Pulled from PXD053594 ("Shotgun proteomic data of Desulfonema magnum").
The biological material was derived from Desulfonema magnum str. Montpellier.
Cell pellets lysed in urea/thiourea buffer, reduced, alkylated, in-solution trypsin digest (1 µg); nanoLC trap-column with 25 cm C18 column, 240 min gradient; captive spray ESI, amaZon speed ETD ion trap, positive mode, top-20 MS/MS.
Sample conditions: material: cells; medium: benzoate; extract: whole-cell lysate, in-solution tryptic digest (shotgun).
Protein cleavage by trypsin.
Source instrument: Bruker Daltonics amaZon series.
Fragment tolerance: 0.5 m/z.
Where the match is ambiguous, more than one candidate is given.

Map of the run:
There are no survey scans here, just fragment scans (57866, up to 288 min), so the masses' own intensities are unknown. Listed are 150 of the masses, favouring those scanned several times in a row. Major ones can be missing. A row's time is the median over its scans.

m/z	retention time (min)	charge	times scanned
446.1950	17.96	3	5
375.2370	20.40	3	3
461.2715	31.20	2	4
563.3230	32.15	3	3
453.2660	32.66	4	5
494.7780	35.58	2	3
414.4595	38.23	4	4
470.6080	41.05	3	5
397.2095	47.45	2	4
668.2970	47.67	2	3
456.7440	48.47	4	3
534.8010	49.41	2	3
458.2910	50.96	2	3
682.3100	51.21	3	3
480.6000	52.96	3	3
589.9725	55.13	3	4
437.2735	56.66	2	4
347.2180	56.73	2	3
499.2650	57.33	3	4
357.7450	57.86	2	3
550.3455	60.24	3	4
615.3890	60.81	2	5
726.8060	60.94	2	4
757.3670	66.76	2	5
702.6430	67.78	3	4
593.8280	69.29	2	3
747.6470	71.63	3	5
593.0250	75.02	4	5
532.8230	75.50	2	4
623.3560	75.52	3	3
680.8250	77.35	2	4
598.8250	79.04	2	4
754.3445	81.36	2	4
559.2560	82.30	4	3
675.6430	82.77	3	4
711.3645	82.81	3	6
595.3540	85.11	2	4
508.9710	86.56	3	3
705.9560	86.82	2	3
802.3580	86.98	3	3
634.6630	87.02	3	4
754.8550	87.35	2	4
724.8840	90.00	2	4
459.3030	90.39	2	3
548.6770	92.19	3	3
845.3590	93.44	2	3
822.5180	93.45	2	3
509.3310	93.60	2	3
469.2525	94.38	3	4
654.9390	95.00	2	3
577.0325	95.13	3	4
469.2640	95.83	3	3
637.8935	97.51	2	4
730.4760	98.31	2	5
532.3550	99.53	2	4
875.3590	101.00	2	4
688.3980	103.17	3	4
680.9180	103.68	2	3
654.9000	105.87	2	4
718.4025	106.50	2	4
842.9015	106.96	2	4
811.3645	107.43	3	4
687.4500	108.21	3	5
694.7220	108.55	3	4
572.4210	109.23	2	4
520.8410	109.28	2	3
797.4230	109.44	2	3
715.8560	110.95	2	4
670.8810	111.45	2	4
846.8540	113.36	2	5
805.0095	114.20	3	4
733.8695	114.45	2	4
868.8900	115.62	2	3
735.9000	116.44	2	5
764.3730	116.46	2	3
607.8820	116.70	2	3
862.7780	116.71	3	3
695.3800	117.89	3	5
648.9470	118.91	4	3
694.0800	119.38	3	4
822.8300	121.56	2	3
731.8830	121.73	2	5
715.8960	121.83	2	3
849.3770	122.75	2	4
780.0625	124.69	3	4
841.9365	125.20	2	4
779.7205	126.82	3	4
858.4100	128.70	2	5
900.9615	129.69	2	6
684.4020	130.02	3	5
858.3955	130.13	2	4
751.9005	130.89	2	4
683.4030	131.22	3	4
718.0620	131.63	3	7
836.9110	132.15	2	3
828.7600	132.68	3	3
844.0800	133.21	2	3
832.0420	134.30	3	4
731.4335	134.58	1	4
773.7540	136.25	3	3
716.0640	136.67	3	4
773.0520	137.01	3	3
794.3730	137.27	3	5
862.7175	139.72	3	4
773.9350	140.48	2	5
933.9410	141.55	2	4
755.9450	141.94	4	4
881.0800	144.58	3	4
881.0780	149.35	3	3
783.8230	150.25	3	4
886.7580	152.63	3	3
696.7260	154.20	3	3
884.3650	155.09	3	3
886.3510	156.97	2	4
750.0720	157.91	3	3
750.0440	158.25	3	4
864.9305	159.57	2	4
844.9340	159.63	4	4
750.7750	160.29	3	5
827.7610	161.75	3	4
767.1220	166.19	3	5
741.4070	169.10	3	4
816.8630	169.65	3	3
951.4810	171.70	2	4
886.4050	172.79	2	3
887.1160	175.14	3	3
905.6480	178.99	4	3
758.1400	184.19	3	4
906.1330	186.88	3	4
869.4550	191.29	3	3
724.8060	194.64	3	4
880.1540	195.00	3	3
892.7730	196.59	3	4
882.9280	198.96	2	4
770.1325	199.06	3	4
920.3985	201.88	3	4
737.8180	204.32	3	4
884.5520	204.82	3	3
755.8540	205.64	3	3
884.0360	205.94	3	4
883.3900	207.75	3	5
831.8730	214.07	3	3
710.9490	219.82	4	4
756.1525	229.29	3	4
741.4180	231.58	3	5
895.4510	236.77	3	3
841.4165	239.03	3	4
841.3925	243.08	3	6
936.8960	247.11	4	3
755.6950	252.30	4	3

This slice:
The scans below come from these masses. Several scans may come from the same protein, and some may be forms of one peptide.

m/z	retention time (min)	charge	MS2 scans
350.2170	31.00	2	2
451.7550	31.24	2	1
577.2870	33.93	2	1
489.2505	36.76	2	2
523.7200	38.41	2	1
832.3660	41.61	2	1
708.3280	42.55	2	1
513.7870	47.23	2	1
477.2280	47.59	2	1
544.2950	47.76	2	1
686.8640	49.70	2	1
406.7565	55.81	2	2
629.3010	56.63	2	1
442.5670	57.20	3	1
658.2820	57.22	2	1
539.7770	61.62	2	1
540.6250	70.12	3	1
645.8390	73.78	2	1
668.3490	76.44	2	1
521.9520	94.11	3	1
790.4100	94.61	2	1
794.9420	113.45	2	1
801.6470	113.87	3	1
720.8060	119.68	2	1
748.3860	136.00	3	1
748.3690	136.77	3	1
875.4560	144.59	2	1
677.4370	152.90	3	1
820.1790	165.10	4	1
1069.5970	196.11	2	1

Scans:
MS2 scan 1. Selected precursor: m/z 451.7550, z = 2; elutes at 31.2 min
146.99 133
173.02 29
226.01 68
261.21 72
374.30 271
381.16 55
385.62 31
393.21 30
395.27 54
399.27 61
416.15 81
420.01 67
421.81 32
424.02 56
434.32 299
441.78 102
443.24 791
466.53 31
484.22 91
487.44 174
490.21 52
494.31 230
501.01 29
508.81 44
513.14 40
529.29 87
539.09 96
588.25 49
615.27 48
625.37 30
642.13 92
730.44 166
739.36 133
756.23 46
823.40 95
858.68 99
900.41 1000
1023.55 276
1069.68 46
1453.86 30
Leading candidate: ATDQILNK (confidence 0.99)
Annotated peaks: 443.24 [precursor-H2O(2+)], 374.30 [y3], 487.44 [y4], 730.44 [y6], 739.36 [b7-NH3], 146.99 [y1], 529.29 [b5], 416.15 [b4], 261.21 [y2], 399.27 [b4-NH3], 615.27 [y5], 625.37 [b6-NH3], 173.02 [b2]

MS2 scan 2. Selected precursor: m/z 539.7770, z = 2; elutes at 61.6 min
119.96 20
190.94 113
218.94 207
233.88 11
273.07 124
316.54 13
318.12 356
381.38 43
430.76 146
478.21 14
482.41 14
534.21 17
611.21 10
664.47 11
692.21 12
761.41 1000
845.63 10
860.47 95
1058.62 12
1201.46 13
Leading candidate: AFVPSVDESK (confidence 0.99)
Annotated peaks: 761.41 [y7], 318.12 [b3], 218.94 [b2], 430.76 [y8(2+)], 190.94 [a2], 860.47 [y8], 381.38 [y7(2+)], 478.21 [y4]

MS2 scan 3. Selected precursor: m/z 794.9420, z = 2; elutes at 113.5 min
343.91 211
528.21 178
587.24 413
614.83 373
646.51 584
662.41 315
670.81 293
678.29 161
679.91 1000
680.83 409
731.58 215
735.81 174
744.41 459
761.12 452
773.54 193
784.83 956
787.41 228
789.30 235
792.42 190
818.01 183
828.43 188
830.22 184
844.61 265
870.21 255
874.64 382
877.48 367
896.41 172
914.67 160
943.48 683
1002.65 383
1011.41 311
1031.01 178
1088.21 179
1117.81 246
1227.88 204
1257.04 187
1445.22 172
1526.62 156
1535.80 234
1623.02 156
Leading candidate: TEIQDKIDSLLGEK (confidence 0.99)
Annotated peaks: 679.91 [y12(2+)], 943.48 [b8], 646.51 [y6], 744.41 [y13(2+)], 761.12 [y7], 587.24 [b5], 1002.65 [y9], 874.64 [y8], 1117.81 [y10], 828.43 [b7]

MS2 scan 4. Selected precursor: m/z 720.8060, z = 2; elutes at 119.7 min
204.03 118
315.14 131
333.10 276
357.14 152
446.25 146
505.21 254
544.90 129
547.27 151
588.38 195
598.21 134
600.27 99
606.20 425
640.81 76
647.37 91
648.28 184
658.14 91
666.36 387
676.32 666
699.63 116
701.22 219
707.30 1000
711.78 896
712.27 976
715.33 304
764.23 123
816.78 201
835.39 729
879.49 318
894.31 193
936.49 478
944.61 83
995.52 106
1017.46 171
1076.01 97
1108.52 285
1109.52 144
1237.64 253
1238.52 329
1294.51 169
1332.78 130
Leading candidate: EIDFTQC(cam)TLEGGA (confidence 0.99)
Annotated peaks: 707.30 [y7], 712.27 [precursor-H2O(2+)], 835.39 [y8], 936.49 [y9], 606.20 [b5], 1108.52 [b9], 333.10 [y4], 505.21 [b4], 1237.64 [b10], 588.38 [b5-H2O], 894.31 [b7], 1294.51 [b11], 547.27 [y6], 446.25 [y5], 1109.52 [b9 13C], 315.14 [y4-H2O], 204.03 [y3], 995.52 [b8]

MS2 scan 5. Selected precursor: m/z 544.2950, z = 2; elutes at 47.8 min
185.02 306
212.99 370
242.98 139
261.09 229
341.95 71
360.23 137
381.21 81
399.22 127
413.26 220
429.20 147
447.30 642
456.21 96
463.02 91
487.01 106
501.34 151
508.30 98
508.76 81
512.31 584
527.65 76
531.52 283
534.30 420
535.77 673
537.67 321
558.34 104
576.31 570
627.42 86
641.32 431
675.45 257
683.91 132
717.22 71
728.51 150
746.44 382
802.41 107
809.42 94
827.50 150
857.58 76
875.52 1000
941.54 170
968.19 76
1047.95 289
Leading candidate: IVEAVESVNK (confidence 0.99)
Annotated peaks: 875.52 [y8], 447.30 [y4], 512.31 [b5], 576.31 [y5], 641.32 [b6], 746.44 [y7], 212.99 [b2], 675.45 [y6], 261.09 [y2], 413.26 [b4], 941.54 [b9], 728.51 [b7], 827.50 [b8], 429.20 [y4-H2O or y8-H2O(2+)], 360.23 [y3], 558.34 [y5-H2O], 809.42 [b8-H2O], 857.58 [y8-H2O]

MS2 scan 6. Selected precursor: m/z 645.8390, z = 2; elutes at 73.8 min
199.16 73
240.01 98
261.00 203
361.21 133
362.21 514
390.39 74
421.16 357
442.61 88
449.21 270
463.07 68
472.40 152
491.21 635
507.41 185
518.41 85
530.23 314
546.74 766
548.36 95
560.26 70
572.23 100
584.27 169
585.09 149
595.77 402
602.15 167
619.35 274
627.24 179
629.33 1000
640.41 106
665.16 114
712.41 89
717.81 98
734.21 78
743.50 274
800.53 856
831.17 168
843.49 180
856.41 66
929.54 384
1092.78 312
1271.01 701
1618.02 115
Leading candidate: TPYEGVPVSVSR (confidence 0.99)
Annotated peaks: 629.33 [b6-H2O], 800.53 [y8], 546.74 [y10(2+)], 491.21 [b4], 362.21 [b3], 595.77 [y11(2+)], 929.54 [y9], 530.23 [b5-H2O], 1092.78 [y10], 619.35 [a6], 743.50 [y7], 843.49 [b8], 361.21 [y3], 548.36 [b5], 199.16 [b2], 463.07 [a4]

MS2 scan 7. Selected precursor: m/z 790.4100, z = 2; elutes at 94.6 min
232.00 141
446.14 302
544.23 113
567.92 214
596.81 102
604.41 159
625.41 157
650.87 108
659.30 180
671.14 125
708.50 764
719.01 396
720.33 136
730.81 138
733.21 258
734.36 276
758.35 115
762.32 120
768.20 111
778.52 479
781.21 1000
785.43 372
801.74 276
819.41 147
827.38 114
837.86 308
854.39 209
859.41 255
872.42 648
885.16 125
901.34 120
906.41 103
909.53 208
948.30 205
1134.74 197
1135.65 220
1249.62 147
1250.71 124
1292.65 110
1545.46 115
Leading candidate: AC(cam)VDPQNSPPIILR (confidence 0.99)
Annotated peaks: 781.21 [precursor-H2O(2+)], 708.50 [y6], 872.42 [b8], 778.52 [y7-NH3], 785.43 [b7], 446.14 [b4], 567.92 [y10(2+)], 854.39 [b8-H2O], 909.53 [y8], 1134.74 [y10], 625.41 [y11(2+)], 1249.62 [y11], 232.00 [b2], 671.14 [b6], 1250.71 [y11 13C], 768.20 [b7-NH3], 1292.65 [b12]

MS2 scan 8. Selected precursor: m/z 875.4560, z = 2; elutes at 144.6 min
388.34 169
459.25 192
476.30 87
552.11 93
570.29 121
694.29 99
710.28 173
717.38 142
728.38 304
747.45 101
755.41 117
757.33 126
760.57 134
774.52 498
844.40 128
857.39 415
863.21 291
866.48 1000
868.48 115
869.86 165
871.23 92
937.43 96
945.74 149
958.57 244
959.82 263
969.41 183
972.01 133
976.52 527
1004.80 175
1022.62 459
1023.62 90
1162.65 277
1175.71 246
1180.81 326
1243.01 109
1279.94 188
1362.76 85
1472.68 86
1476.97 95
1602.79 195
Leading candidate: ELDIVSAFTGEEALQK (confidence 0.99)
Annotated peaks: 866.48 [precursor-H2O(2+)], 976.52 [b9], 774.52 [y7], 1022.62 [y9], 857.39 [b8-H2O], 1180.81 [y11], 728.38 [b7], 1162.65 [b11], 958.57 [b9-H2O], 459.25 [y4], 1279.94 [y12], 710.28 [b7-H2O], 388.34 [y3], 717.38 [y6], 757.33 [y7-NH3], 570.29 [b5], 1023.62 [y9 13C], 1362.76 [b13]

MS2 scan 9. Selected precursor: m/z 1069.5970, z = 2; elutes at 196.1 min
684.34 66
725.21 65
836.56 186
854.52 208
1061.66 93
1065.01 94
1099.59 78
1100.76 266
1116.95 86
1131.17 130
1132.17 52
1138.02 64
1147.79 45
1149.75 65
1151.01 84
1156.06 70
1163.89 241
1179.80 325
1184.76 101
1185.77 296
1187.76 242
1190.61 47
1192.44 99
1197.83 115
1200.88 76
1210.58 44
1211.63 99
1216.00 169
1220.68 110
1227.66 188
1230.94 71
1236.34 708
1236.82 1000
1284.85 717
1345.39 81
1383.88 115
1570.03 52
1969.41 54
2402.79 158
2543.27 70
Leading candidate: EGIASILAVPIVTAGNVVGAMR (confidence 0.90)
Annotated peaks: 1236.82 [a13], 1284.85 [y13], 1187.76 [y12], 1163.89 [b12], 854.52 [b9], 836.56 [b9-H2O], 1383.88 [y14], 1065.01 [b11], 684.34 [b7]

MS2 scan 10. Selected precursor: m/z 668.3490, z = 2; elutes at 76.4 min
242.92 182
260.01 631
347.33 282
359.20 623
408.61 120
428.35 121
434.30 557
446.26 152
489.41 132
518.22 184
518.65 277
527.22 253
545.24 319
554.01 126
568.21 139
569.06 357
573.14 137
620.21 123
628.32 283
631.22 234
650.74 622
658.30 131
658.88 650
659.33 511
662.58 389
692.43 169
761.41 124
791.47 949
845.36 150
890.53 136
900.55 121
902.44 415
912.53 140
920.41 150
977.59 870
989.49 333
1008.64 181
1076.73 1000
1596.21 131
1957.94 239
Leading candidate: MQVSVEEVSTVK (confidence 0.99)
Annotated peaks: 1076.73 [y10], 791.47 [y7], 977.59 [y9], 658.88 [precursor-H2O(2+)], 260.01 [b2], 359.20 [b3], 434.30 [y4], 902.44 [b8], 662.58 [y6], 989.49 [b9], 545.24 [b5], 347.33 [y3], 527.22 [b5-H2O], 446.26 [b4], 890.53 [y8], 489.41 [y9(2+)], 428.35 [b4-H2O]

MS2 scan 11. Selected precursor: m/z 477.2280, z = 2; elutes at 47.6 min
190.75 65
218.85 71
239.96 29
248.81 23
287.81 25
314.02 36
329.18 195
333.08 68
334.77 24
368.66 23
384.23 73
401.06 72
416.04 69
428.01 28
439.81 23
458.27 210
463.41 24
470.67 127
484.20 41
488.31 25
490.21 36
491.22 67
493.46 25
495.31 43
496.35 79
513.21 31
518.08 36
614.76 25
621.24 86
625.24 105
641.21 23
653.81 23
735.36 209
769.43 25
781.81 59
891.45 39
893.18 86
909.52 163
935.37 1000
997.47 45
Leading candidate: AFNYEPGR (confidence 0.98)
Annotated peaks: 458.27 [y4], 735.36 [y6], 329.18 [y3], 625.24 [b5], 621.24 [y5], 496.35 [b4], 333.08 [b3]

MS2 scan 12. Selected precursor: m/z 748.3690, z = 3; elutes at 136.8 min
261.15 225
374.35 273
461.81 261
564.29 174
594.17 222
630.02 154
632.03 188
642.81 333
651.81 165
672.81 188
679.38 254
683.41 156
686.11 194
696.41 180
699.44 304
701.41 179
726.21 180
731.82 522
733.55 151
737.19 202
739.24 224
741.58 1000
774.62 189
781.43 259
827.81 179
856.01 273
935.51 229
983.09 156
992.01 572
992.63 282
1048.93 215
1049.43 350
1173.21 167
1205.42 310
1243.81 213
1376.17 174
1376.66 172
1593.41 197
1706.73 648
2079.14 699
Leading candidate: KTDELELAASFGLSDEYLNK (confidence 0.90)
Annotated peaks: 1706.73 [b16], 992.01 [b18(2+)], 731.82 [b14(2+)], 1049.43 [b19(2+)], 1205.42 [b11], 374.35 [y3], 781.43 [y6], 679.38 [b13-H2O(2+)], 935.51 [b17(2+)], 261.15 [y2], 594.17 [b11-H2O(2+)], 672.81 [y12(2+)], 632.03 [b12(2+)], 983.09 [b18-H2O(2+)]

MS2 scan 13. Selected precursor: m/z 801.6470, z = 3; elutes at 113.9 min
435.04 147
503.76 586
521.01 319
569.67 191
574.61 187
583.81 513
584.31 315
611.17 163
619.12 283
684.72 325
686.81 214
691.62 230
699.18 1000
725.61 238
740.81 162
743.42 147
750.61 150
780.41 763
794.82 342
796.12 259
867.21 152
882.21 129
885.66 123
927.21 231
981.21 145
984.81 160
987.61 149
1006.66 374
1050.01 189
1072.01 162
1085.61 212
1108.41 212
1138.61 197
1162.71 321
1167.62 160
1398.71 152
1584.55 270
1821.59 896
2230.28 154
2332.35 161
Leading candidate: C(cam)KGC(cam)EEC(cam)VDVC(cam)PVEVFEMR (confidence 0.90)
Annotated peaks: 699.18 [b11(2+)], 1821.59 [b15], 583.81 [y9(2+)], 1006.66 [y8], 619.12 [b10(2+)], 796.12 [precursor-H2O(3+)], 1138.61 [b9], 569.67 [b9(2+)], 611.17 [b10-NH3(2+)], 740.81 [y12(2+)], 984.81 [b16(2+)], 435.04 [y3]

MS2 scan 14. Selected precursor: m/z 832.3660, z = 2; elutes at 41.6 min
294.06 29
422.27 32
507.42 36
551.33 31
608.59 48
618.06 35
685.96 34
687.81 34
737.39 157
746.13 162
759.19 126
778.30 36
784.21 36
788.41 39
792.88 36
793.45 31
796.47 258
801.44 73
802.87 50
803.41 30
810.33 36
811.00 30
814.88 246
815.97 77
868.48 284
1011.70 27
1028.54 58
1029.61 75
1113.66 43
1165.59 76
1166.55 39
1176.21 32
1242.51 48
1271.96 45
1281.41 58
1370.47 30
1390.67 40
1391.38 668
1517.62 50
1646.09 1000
Leading candidate: ATTPQHC(cam)PGYEQFK (confidence 0.99)
Annotated peaks: 868.48 [y7], 796.47 [b7], 746.13 [y12(2+)], 737.39 [y12-H2O(2+)], 759.19 [b13(2+)], 1165.59 [y9], 1028.54 [y8], 1517.62 [b13], 1242.51 [b11], 1113.66 [b10], 1390.67 [y11], 1166.55 [y9 13C], 778.30 [b7-H2O], 685.96 [b12(2+)], 422.27 [y3], 551.33 [y4]

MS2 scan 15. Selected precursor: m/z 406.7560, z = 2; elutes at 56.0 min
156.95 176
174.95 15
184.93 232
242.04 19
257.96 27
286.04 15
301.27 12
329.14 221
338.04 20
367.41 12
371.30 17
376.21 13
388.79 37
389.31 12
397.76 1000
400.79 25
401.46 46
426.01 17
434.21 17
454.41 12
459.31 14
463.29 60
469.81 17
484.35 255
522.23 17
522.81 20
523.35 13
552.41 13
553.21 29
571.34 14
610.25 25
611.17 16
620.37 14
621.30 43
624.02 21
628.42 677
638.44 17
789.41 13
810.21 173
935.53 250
Leading candidate: ALGSPLVR (confidence 0.90)
Annotated peaks: 397.76 [precursor-H2O(2+)], 628.42 [y6], 484.35 [y4], 184.93 [b2], 329.14 [b4], 156.95 [a2 or y1-H2O], 621.30 [b7-NH3], 553.21 [y5-H2O]

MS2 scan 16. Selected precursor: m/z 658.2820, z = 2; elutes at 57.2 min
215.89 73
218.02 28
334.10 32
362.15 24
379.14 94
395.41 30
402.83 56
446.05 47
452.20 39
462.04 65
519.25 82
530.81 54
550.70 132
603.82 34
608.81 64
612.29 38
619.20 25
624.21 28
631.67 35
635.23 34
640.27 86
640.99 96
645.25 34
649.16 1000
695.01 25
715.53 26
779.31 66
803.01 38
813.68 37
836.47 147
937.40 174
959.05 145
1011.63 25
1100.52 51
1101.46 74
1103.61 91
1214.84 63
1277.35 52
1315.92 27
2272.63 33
Leading candidate: TNYTGDPDSFAK (confidence 0.99)
Annotated peaks: 649.16 [precursor-H2O(2+)], 937.40 [y9], 836.47 [y8], 550.70 [y10(2+)], 379.14 [b3], 519.25 [b5-H2O], 779.31 [y7], 462.04 [b4-H2O], 1100.52 [y10], 635.23 [b6-NH3], 624.21 [a6], 218.02 [y2], 362.15 [b3-NH3]

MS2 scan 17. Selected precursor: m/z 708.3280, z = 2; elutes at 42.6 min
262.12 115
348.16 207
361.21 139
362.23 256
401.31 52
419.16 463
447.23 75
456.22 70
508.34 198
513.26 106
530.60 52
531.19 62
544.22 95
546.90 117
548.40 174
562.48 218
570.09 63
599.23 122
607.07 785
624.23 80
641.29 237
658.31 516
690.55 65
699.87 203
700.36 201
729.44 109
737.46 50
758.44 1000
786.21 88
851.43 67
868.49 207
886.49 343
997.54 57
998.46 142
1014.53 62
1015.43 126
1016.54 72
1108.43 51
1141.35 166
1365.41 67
Leading candidate: AMAQQQPLEEDR (confidence 0.99)
Annotated peaks: 758.44 [y6], 607.07 [y10(2+)], 658.31 [b6], 419.16 [y3], 886.49 [y7], 641.29 [b6-NH3], 868.49 [b8], 548.40 [y4], 513.26 [b5-NH3], 851.43 [b8-NH3], 1014.53 [y8], 531.19 [y4-NH3], 401.31 [y3-H2O], 1108.43 [b10-H2O], 737.46 [b7-H2O]

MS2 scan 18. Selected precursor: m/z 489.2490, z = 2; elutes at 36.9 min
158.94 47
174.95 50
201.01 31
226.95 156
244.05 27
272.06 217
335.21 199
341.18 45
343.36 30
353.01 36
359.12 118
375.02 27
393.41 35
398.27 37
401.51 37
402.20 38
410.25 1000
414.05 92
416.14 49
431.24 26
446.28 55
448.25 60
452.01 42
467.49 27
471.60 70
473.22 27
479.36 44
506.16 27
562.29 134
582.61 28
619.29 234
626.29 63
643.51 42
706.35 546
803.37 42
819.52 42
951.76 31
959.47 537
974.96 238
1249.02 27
Leading candidate: SAISGNLC(cam)R (confidence 0.99)
Annotated peaks: 410.25 [y7(2+)], 706.35 [y6], 619.29 [y5], 272.06 [b3], 335.21 [y2], 562.29 [y4], 359.12 [b4], 626.29 [b7-NH3], 448.25 [y3], 174.95 [y1], 416.14 [b5], 158.94 [b2], 341.18 [b4-H2O], 643.51 [b7], 819.52 [y7], 803.37 [b8], 398.27 [b5-H2O], 244.05 [a3], 431.24 [y3-NH3]

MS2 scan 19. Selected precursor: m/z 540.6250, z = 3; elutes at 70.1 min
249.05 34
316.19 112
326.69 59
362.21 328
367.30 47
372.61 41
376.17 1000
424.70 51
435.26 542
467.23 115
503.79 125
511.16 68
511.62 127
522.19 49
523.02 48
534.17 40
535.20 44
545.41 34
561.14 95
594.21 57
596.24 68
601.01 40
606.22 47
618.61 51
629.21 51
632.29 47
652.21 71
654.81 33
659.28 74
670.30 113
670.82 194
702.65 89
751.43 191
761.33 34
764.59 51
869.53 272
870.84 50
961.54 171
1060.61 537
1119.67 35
Leading candidate: VTHGC(cam)PVPIVMAGGPK (confidence 0.99)
Annotated peaks: 376.17 [b7(2+)], 435.26 [y9(2+)], 1060.61 [b10], 869.53 [y9], 751.43 [b7], 961.54 [b9], 659.28 [y7], 652.21 [b6], 326.69 [b6(2+)], 424.70 [b8(2+)]

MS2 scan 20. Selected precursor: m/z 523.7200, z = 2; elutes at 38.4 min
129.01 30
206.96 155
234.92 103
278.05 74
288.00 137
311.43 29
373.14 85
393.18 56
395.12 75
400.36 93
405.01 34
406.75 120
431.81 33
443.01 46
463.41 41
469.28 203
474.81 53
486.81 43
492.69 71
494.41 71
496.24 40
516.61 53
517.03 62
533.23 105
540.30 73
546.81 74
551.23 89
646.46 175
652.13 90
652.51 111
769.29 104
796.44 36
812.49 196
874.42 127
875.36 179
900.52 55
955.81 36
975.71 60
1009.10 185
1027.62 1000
Leading candidate: SFC(cam)TGTDMK (confidence 0.99)
Annotated peaks: 812.49 [y7], 206.96 [a2], 406.75 [y7(2+)], 652.51 [y6], 533.23 [y5-H2O], 769.29 [b7], 234.92 [b2], 551.23 [y5], 395.12 [b3], 278.05 [y2], 494.41 [y4], 393.18 [y3], 900.52 [b8], 496.24 [b4], 129.01 [y1-H2O]

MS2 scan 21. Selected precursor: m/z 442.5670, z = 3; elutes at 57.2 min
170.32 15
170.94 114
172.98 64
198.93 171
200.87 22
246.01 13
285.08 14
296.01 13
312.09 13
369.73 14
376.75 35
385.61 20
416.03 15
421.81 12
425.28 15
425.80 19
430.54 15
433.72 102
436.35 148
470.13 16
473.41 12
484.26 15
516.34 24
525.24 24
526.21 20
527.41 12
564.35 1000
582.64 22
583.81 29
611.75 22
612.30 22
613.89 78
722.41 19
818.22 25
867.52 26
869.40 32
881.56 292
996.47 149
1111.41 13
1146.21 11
Leading candidate: VVMGC(cam)VGPTHLR (confidence 0.99)
Annotated peaks: 564.35 [y10(2+)], 198.93 [b2], 996.47 [y9], 436.35 [precursor-H2O(3+)], 170.94 [a2], 613.89 [y11(2+)], 376.75 [y10(3+)]

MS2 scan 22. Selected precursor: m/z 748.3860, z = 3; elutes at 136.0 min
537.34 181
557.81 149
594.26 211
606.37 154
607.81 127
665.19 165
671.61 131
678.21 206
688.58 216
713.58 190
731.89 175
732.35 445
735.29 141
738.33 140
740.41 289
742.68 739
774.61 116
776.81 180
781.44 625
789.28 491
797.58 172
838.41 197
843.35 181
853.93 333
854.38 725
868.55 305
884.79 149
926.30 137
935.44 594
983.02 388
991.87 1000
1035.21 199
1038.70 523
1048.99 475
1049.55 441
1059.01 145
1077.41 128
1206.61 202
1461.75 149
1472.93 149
Same precursor as scan 12. Shared peaks include that scan's b17(2+), b18(2+), b19(2+) and y6.
Leading candidate: KTDELELAASFGLSDEYLNK (confidence 0.90)
Annotated peaks: 991.87 [b18(2+)], 742.68 [precursor-H2O(3+)], 854.38 [b16(2+)], 781.44 [y6], 935.44 [b17(2+)], 1038.70 [y9], 789.28 [b15(2+)], 1048.99 [b19(2+)], 732.35 [b14(2+)], 983.02 [b18-H2O(2+)], 868.55 [y7], 688.58 [b13(2+)], 537.34 [y4]

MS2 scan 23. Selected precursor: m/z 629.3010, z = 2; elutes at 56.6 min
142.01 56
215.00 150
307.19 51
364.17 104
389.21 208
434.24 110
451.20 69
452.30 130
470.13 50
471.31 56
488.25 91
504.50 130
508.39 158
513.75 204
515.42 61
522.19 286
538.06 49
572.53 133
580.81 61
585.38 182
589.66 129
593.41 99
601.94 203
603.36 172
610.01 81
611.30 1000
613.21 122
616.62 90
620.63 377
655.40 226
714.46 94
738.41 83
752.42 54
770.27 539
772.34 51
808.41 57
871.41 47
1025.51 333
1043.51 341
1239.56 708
Leading candidate: LTSSVDFGSGC(cam)K (confidence 0.99)
Annotated peaks: 770.27 [y7], 620.63 [precursor-H2O(2+)], 1043.51 [y10], 522.19 [y10(2+)], 655.40 [y6], 389.21 [b4], 585.38 [b6-H2O], 603.36 [b6], 508.39 [y5], 215.00 [b2], 434.24 [y4-NH3], 364.17 [y3], 488.25 [b5], 451.20 [y4], 471.31 [b5-NH3], 752.42 [y7-H2O], 307.19 [y2], 470.13 [b5-H2O]

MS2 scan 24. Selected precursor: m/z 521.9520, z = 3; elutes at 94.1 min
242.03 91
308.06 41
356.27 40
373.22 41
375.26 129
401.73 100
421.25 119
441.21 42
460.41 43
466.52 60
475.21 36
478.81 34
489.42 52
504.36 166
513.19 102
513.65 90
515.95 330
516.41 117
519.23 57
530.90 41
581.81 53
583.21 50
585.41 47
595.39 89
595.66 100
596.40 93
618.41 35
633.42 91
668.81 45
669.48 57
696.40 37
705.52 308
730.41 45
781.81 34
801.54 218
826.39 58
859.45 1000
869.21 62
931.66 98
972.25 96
Leading candidate: VLHIEIPEEEVTR (confidence 0.99)
Annotated peaks: 859.45 [y7], 515.95 [precursor-H2O(3+)], 705.52 [b6], 504.36 [y4], 375.26 [y3], 421.25 [y7-H2O(2+)], 595.66 [b10(2+)], 401.73 [b7(2+)], 931.66 [b8], 633.42 [y5], 466.52 [b8(2+)], 530.90 [b9(2+)]

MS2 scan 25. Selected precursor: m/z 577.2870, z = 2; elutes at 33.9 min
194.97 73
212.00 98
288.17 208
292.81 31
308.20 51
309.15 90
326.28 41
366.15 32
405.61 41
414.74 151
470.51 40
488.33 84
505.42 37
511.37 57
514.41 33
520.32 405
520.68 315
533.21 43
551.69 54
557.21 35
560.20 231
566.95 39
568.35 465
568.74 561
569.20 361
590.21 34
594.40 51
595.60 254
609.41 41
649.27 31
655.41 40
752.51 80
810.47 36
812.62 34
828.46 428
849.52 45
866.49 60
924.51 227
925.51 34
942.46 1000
Leading candidate: NPNPNEAEIR (confidence 0.99)
Annotated peaks: 942.46 [y8], 568.35 [precursor-H2O(2+)], 828.46 [y7], 520.32 [y9(2+)], 924.51 [y8-H2O], 288.17 [y2], 414.74 [y7(2+)], 212.00 [b2], 309.15 [b3-NH3], 488.33 [y4], 194.97 [b2-NH3], 866.49 [b8], 308.20 [b3-H2O], 326.28 [b3], 810.47 [y7-H2O], 366.15 [y6(2+)], 649.27 [b6-NH3]

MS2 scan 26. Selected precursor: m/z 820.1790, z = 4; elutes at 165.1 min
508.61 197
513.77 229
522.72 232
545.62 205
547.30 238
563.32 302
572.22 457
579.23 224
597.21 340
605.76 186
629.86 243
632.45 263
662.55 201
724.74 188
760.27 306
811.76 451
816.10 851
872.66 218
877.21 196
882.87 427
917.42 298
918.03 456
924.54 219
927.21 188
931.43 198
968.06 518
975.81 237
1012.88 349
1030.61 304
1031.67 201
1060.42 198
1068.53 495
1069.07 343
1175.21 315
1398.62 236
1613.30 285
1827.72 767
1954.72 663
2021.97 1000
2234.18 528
Leading candidate: RFDKPGETLVISTWQSVDEWRDWVISK (confidence 0.90)
Annotated peaks: 2021.97 [y16], 2234.18 [y18], 968.06 [y15(2+)], 1068.53 [y17(2+)], 572.22 [b10(2+)], 882.87 [b22(3+)], 760.27 [y12(2+)], 1030.61 [b18(2+)], 917.42 [y14(2+)], 632.45 [y5], 547.30 [b4], 522.72 [b9(2+)], 513.77 [b9-H2O(2+)], 545.62 [y8(2+)], 931.43 [b8], 724.74 [b19-H2O(3+) or b19-NH3(3+)]

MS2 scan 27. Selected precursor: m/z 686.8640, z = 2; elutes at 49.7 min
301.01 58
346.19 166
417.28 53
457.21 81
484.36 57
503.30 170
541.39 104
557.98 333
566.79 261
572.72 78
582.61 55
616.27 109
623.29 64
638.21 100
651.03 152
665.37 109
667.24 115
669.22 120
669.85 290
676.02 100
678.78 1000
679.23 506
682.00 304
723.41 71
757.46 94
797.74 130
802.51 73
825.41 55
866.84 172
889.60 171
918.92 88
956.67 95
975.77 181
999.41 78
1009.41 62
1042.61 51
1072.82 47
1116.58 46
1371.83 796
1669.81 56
Leading candidate: EVLAASDAQAAAQK (confidence 0.90)
Annotated peaks: 678.78 [precursor-NH3(2+)], 889.60 [y9], 346.19 [y3], 616.27 [y6], 956.67 [b10], 757.46 [b8], 572.72 [y12(2+)], 802.51 [y8], 1009.41 [b11-H2O], 484.36 [b5], 417.28 [y4]

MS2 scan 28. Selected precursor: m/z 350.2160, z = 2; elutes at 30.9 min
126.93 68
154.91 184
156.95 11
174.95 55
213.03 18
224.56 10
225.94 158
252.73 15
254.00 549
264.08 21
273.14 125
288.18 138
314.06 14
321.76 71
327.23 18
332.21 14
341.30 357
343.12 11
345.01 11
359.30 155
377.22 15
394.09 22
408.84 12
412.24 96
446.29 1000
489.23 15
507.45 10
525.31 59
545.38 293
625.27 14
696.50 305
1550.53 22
Leading candidate: GPVSALR (confidence 0.99)
Annotated peaks: 446.29 [y4], 254.00 [b3], 341.30 [precursor-H2O(2+)], 545.38 [y5], 154.91 [b2], 359.30 [y3], 288.18 [y2], 273.14 [y5(2+)], 412.24 [b5], 321.76 [y6(2+)], 126.93 [a2], 525.31 [b6], 174.95 [y1], 394.09 [b5-H2O], 264.08 [y5-H2O(2+)]

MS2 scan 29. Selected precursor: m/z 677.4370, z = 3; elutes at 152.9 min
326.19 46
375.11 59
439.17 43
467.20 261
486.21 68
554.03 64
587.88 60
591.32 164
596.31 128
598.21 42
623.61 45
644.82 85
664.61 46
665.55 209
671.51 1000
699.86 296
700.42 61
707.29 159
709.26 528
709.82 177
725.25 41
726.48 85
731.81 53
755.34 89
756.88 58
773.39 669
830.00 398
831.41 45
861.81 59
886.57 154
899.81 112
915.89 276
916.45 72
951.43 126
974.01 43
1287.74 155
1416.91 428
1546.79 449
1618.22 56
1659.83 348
Leading candidate: unassigned

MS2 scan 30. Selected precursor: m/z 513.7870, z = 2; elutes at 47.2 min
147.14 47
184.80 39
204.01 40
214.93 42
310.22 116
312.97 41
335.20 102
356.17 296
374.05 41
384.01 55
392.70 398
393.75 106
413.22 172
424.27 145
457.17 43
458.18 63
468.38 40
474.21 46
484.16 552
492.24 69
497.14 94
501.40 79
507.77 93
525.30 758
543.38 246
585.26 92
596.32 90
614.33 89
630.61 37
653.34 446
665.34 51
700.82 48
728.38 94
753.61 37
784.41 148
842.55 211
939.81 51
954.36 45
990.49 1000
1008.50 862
Leading candidate: IANNAPLSVK (confidence 0.99)
Annotated peaks: 484.16 [b5], 543.38 [y5], 842.55 [y8], 413.22 [b4], 728.38 [y7], 596.32 [y6-H2O], 614.33 [y6], 147.14 [y1], 457.17 [y9(2+)]

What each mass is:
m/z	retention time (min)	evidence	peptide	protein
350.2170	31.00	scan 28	GPVSALR	GAF domain-containing protein (A0A975BPD6)
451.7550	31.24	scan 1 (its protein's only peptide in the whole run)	ATDQILNK	Type VI secretion protein domain-containing protein, Hcp-like (A0A975GLN1) (rests on one peptide)
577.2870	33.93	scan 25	NPNPNEAEIR	hcrC
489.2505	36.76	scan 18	SAISGNLC(cam)R	hcrC
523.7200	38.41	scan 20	SFC(cam)TGTDMK	bhsH
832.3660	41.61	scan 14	ATTPQHC(cam)PGYEQFK	Phosphohydrolase (A0A975BWB5)
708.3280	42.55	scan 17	AMAQQQPLEEDR	tig
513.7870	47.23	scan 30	IANNAPLSVK	bhsH
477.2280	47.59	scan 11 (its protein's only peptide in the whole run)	AFNYEPGR	Formate dehydrogenase family protein (A0A975BHH9) (rests on one peptide)
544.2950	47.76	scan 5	IVEAVESVNK	hcrC
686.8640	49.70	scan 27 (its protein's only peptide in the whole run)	EVLAASDAQAAAQK	OmpA-like domain-containing protein (A0A975BQT9) (rests on one peptide)
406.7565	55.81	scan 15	ALGSPLVR	hcrB
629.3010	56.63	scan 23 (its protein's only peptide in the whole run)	LTSSVDFGSGC(cam)K	Uncharacterized protein (A0A975GPP1) (rests on one peptide)
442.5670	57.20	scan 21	VVMGC(cam)VGPTHLR	hcrB
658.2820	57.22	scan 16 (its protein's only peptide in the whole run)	TNYTGDPDSFAK	aroA' (rests on one peptide)
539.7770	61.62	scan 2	AFVPSVDESK	4Fe-4S dicluster domain-containing protein (A0A975BKX1)
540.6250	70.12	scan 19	VTHGC(cam)PVPIVMAGGPK	3-hydroxy-5-phosphonooxypentane-2,4-dione thiolase, LsrF-like (A0A975GK91)
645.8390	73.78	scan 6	TPYEGVPVSVSR	GAF domain-containing protein (A0A975BPD6)
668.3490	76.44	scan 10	MQVSVEEVSTVK	tig
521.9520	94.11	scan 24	VLHIEIPEEEVTR	tig
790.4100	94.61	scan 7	AC(cam)VDPQNSPPIILR	3-hydroxy-5-phosphonooxypentane-2,4-dione thiolase, LsrF-like (A0A975GK91)
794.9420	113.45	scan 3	TEIQDKIDSLLGEK	ABM domain-containing protein (A0A975GNW4)
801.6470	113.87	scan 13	C(cam)KGC(cam)EEC(cam)VDVC(cam)PVEVFEMR	4Fe-4S dicluster domain-containing protein (A0A975BKX1)
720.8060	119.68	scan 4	EIDFTQC(cam)TLEGGA	Phosphohydrolase (A0A975BWB5)
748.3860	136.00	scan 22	KTDELELAASFGLSDEYLNK	GAF domain-containing protein (A0A975BPD6)
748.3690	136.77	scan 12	KTDELELAASFGLSDEYLNK	GAF domain-containing protein (A0A975BPD6)
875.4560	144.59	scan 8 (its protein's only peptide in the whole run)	ELDIVSAFTGEEALQK	Two component system response regulator (A0A975BV17) (rests on one peptide)
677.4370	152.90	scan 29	unassigned	-
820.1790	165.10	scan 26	RFDKPGETLVISTWQSVDEWRDWVISK	ABM domain-containing protein (A0A975GNW4)
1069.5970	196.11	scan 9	EGIASILAVPIVTAGNVVGAMR	GAF domain-containing protein (A0A975BPD6)

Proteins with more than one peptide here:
- Scans 2 and 13: 2 peptides of 4Fe-4S dicluster domain-containing protein (dnm_034240, A0A975BKX1). These scans cover residues 2-30 of its 62 residues.
- Scans 3 and 26: 2 peptides of ABM domain-containing protein (dnm_044360, A0A975GNW4). These scans cover residues 44-70 and 73-86 of its 94 residues.
- Scans 4 and 14: 2 peptides of Phosphohydrolase (dnm_085580, A0A975BWB5). These scans cover residues 2-15 and 50-62 of its 62 residues.
- Scans 5, 18 and 25: 3 peptides of 4-hydroxybenzoyl-CoA reductase, gamma subunit (hcrC, A0A975BW89). These scans cover residues 118-136 and 143-152 of its 152 residues.
- Scans 6, 9, 12, 22 and 28: 4 peptides of GAF domain-containing protein (dnm_049550, A0A975BPD6). These scans cover residues 52-78, 109-130 and 190-201 of its 208 residues.
- Scans 7 and 19: 2 peptides of 3-hydroxy-5-phosphonooxypentane-2,4-dione thiolase, LsrF-like (dnm_003660, A0A975GK91). These scans cover residues 62-75 and 183-198 of its 262 residues.
- Scans 10, 17 and 24: 3 peptides of Trigger factor (tig, A0A975BN53). These scans cover residues 1-12, 14-26 and 147-158 of its 430 residues.
- Scans 15 and 21: 2 peptides of 4-hydroxybenzoyl-CoA reductase, beta subunit (hcrB, A0A975BX01). These scans cover residues 100-107 and 217-228 of its 293 residues.
- Scans 20 and 30: 2 peptides of E-phenylitaconyl-CoA hydratase (bhsH, A0A975BXA7). These scans cover residues 58-66 and 195-204 of its 256 residues.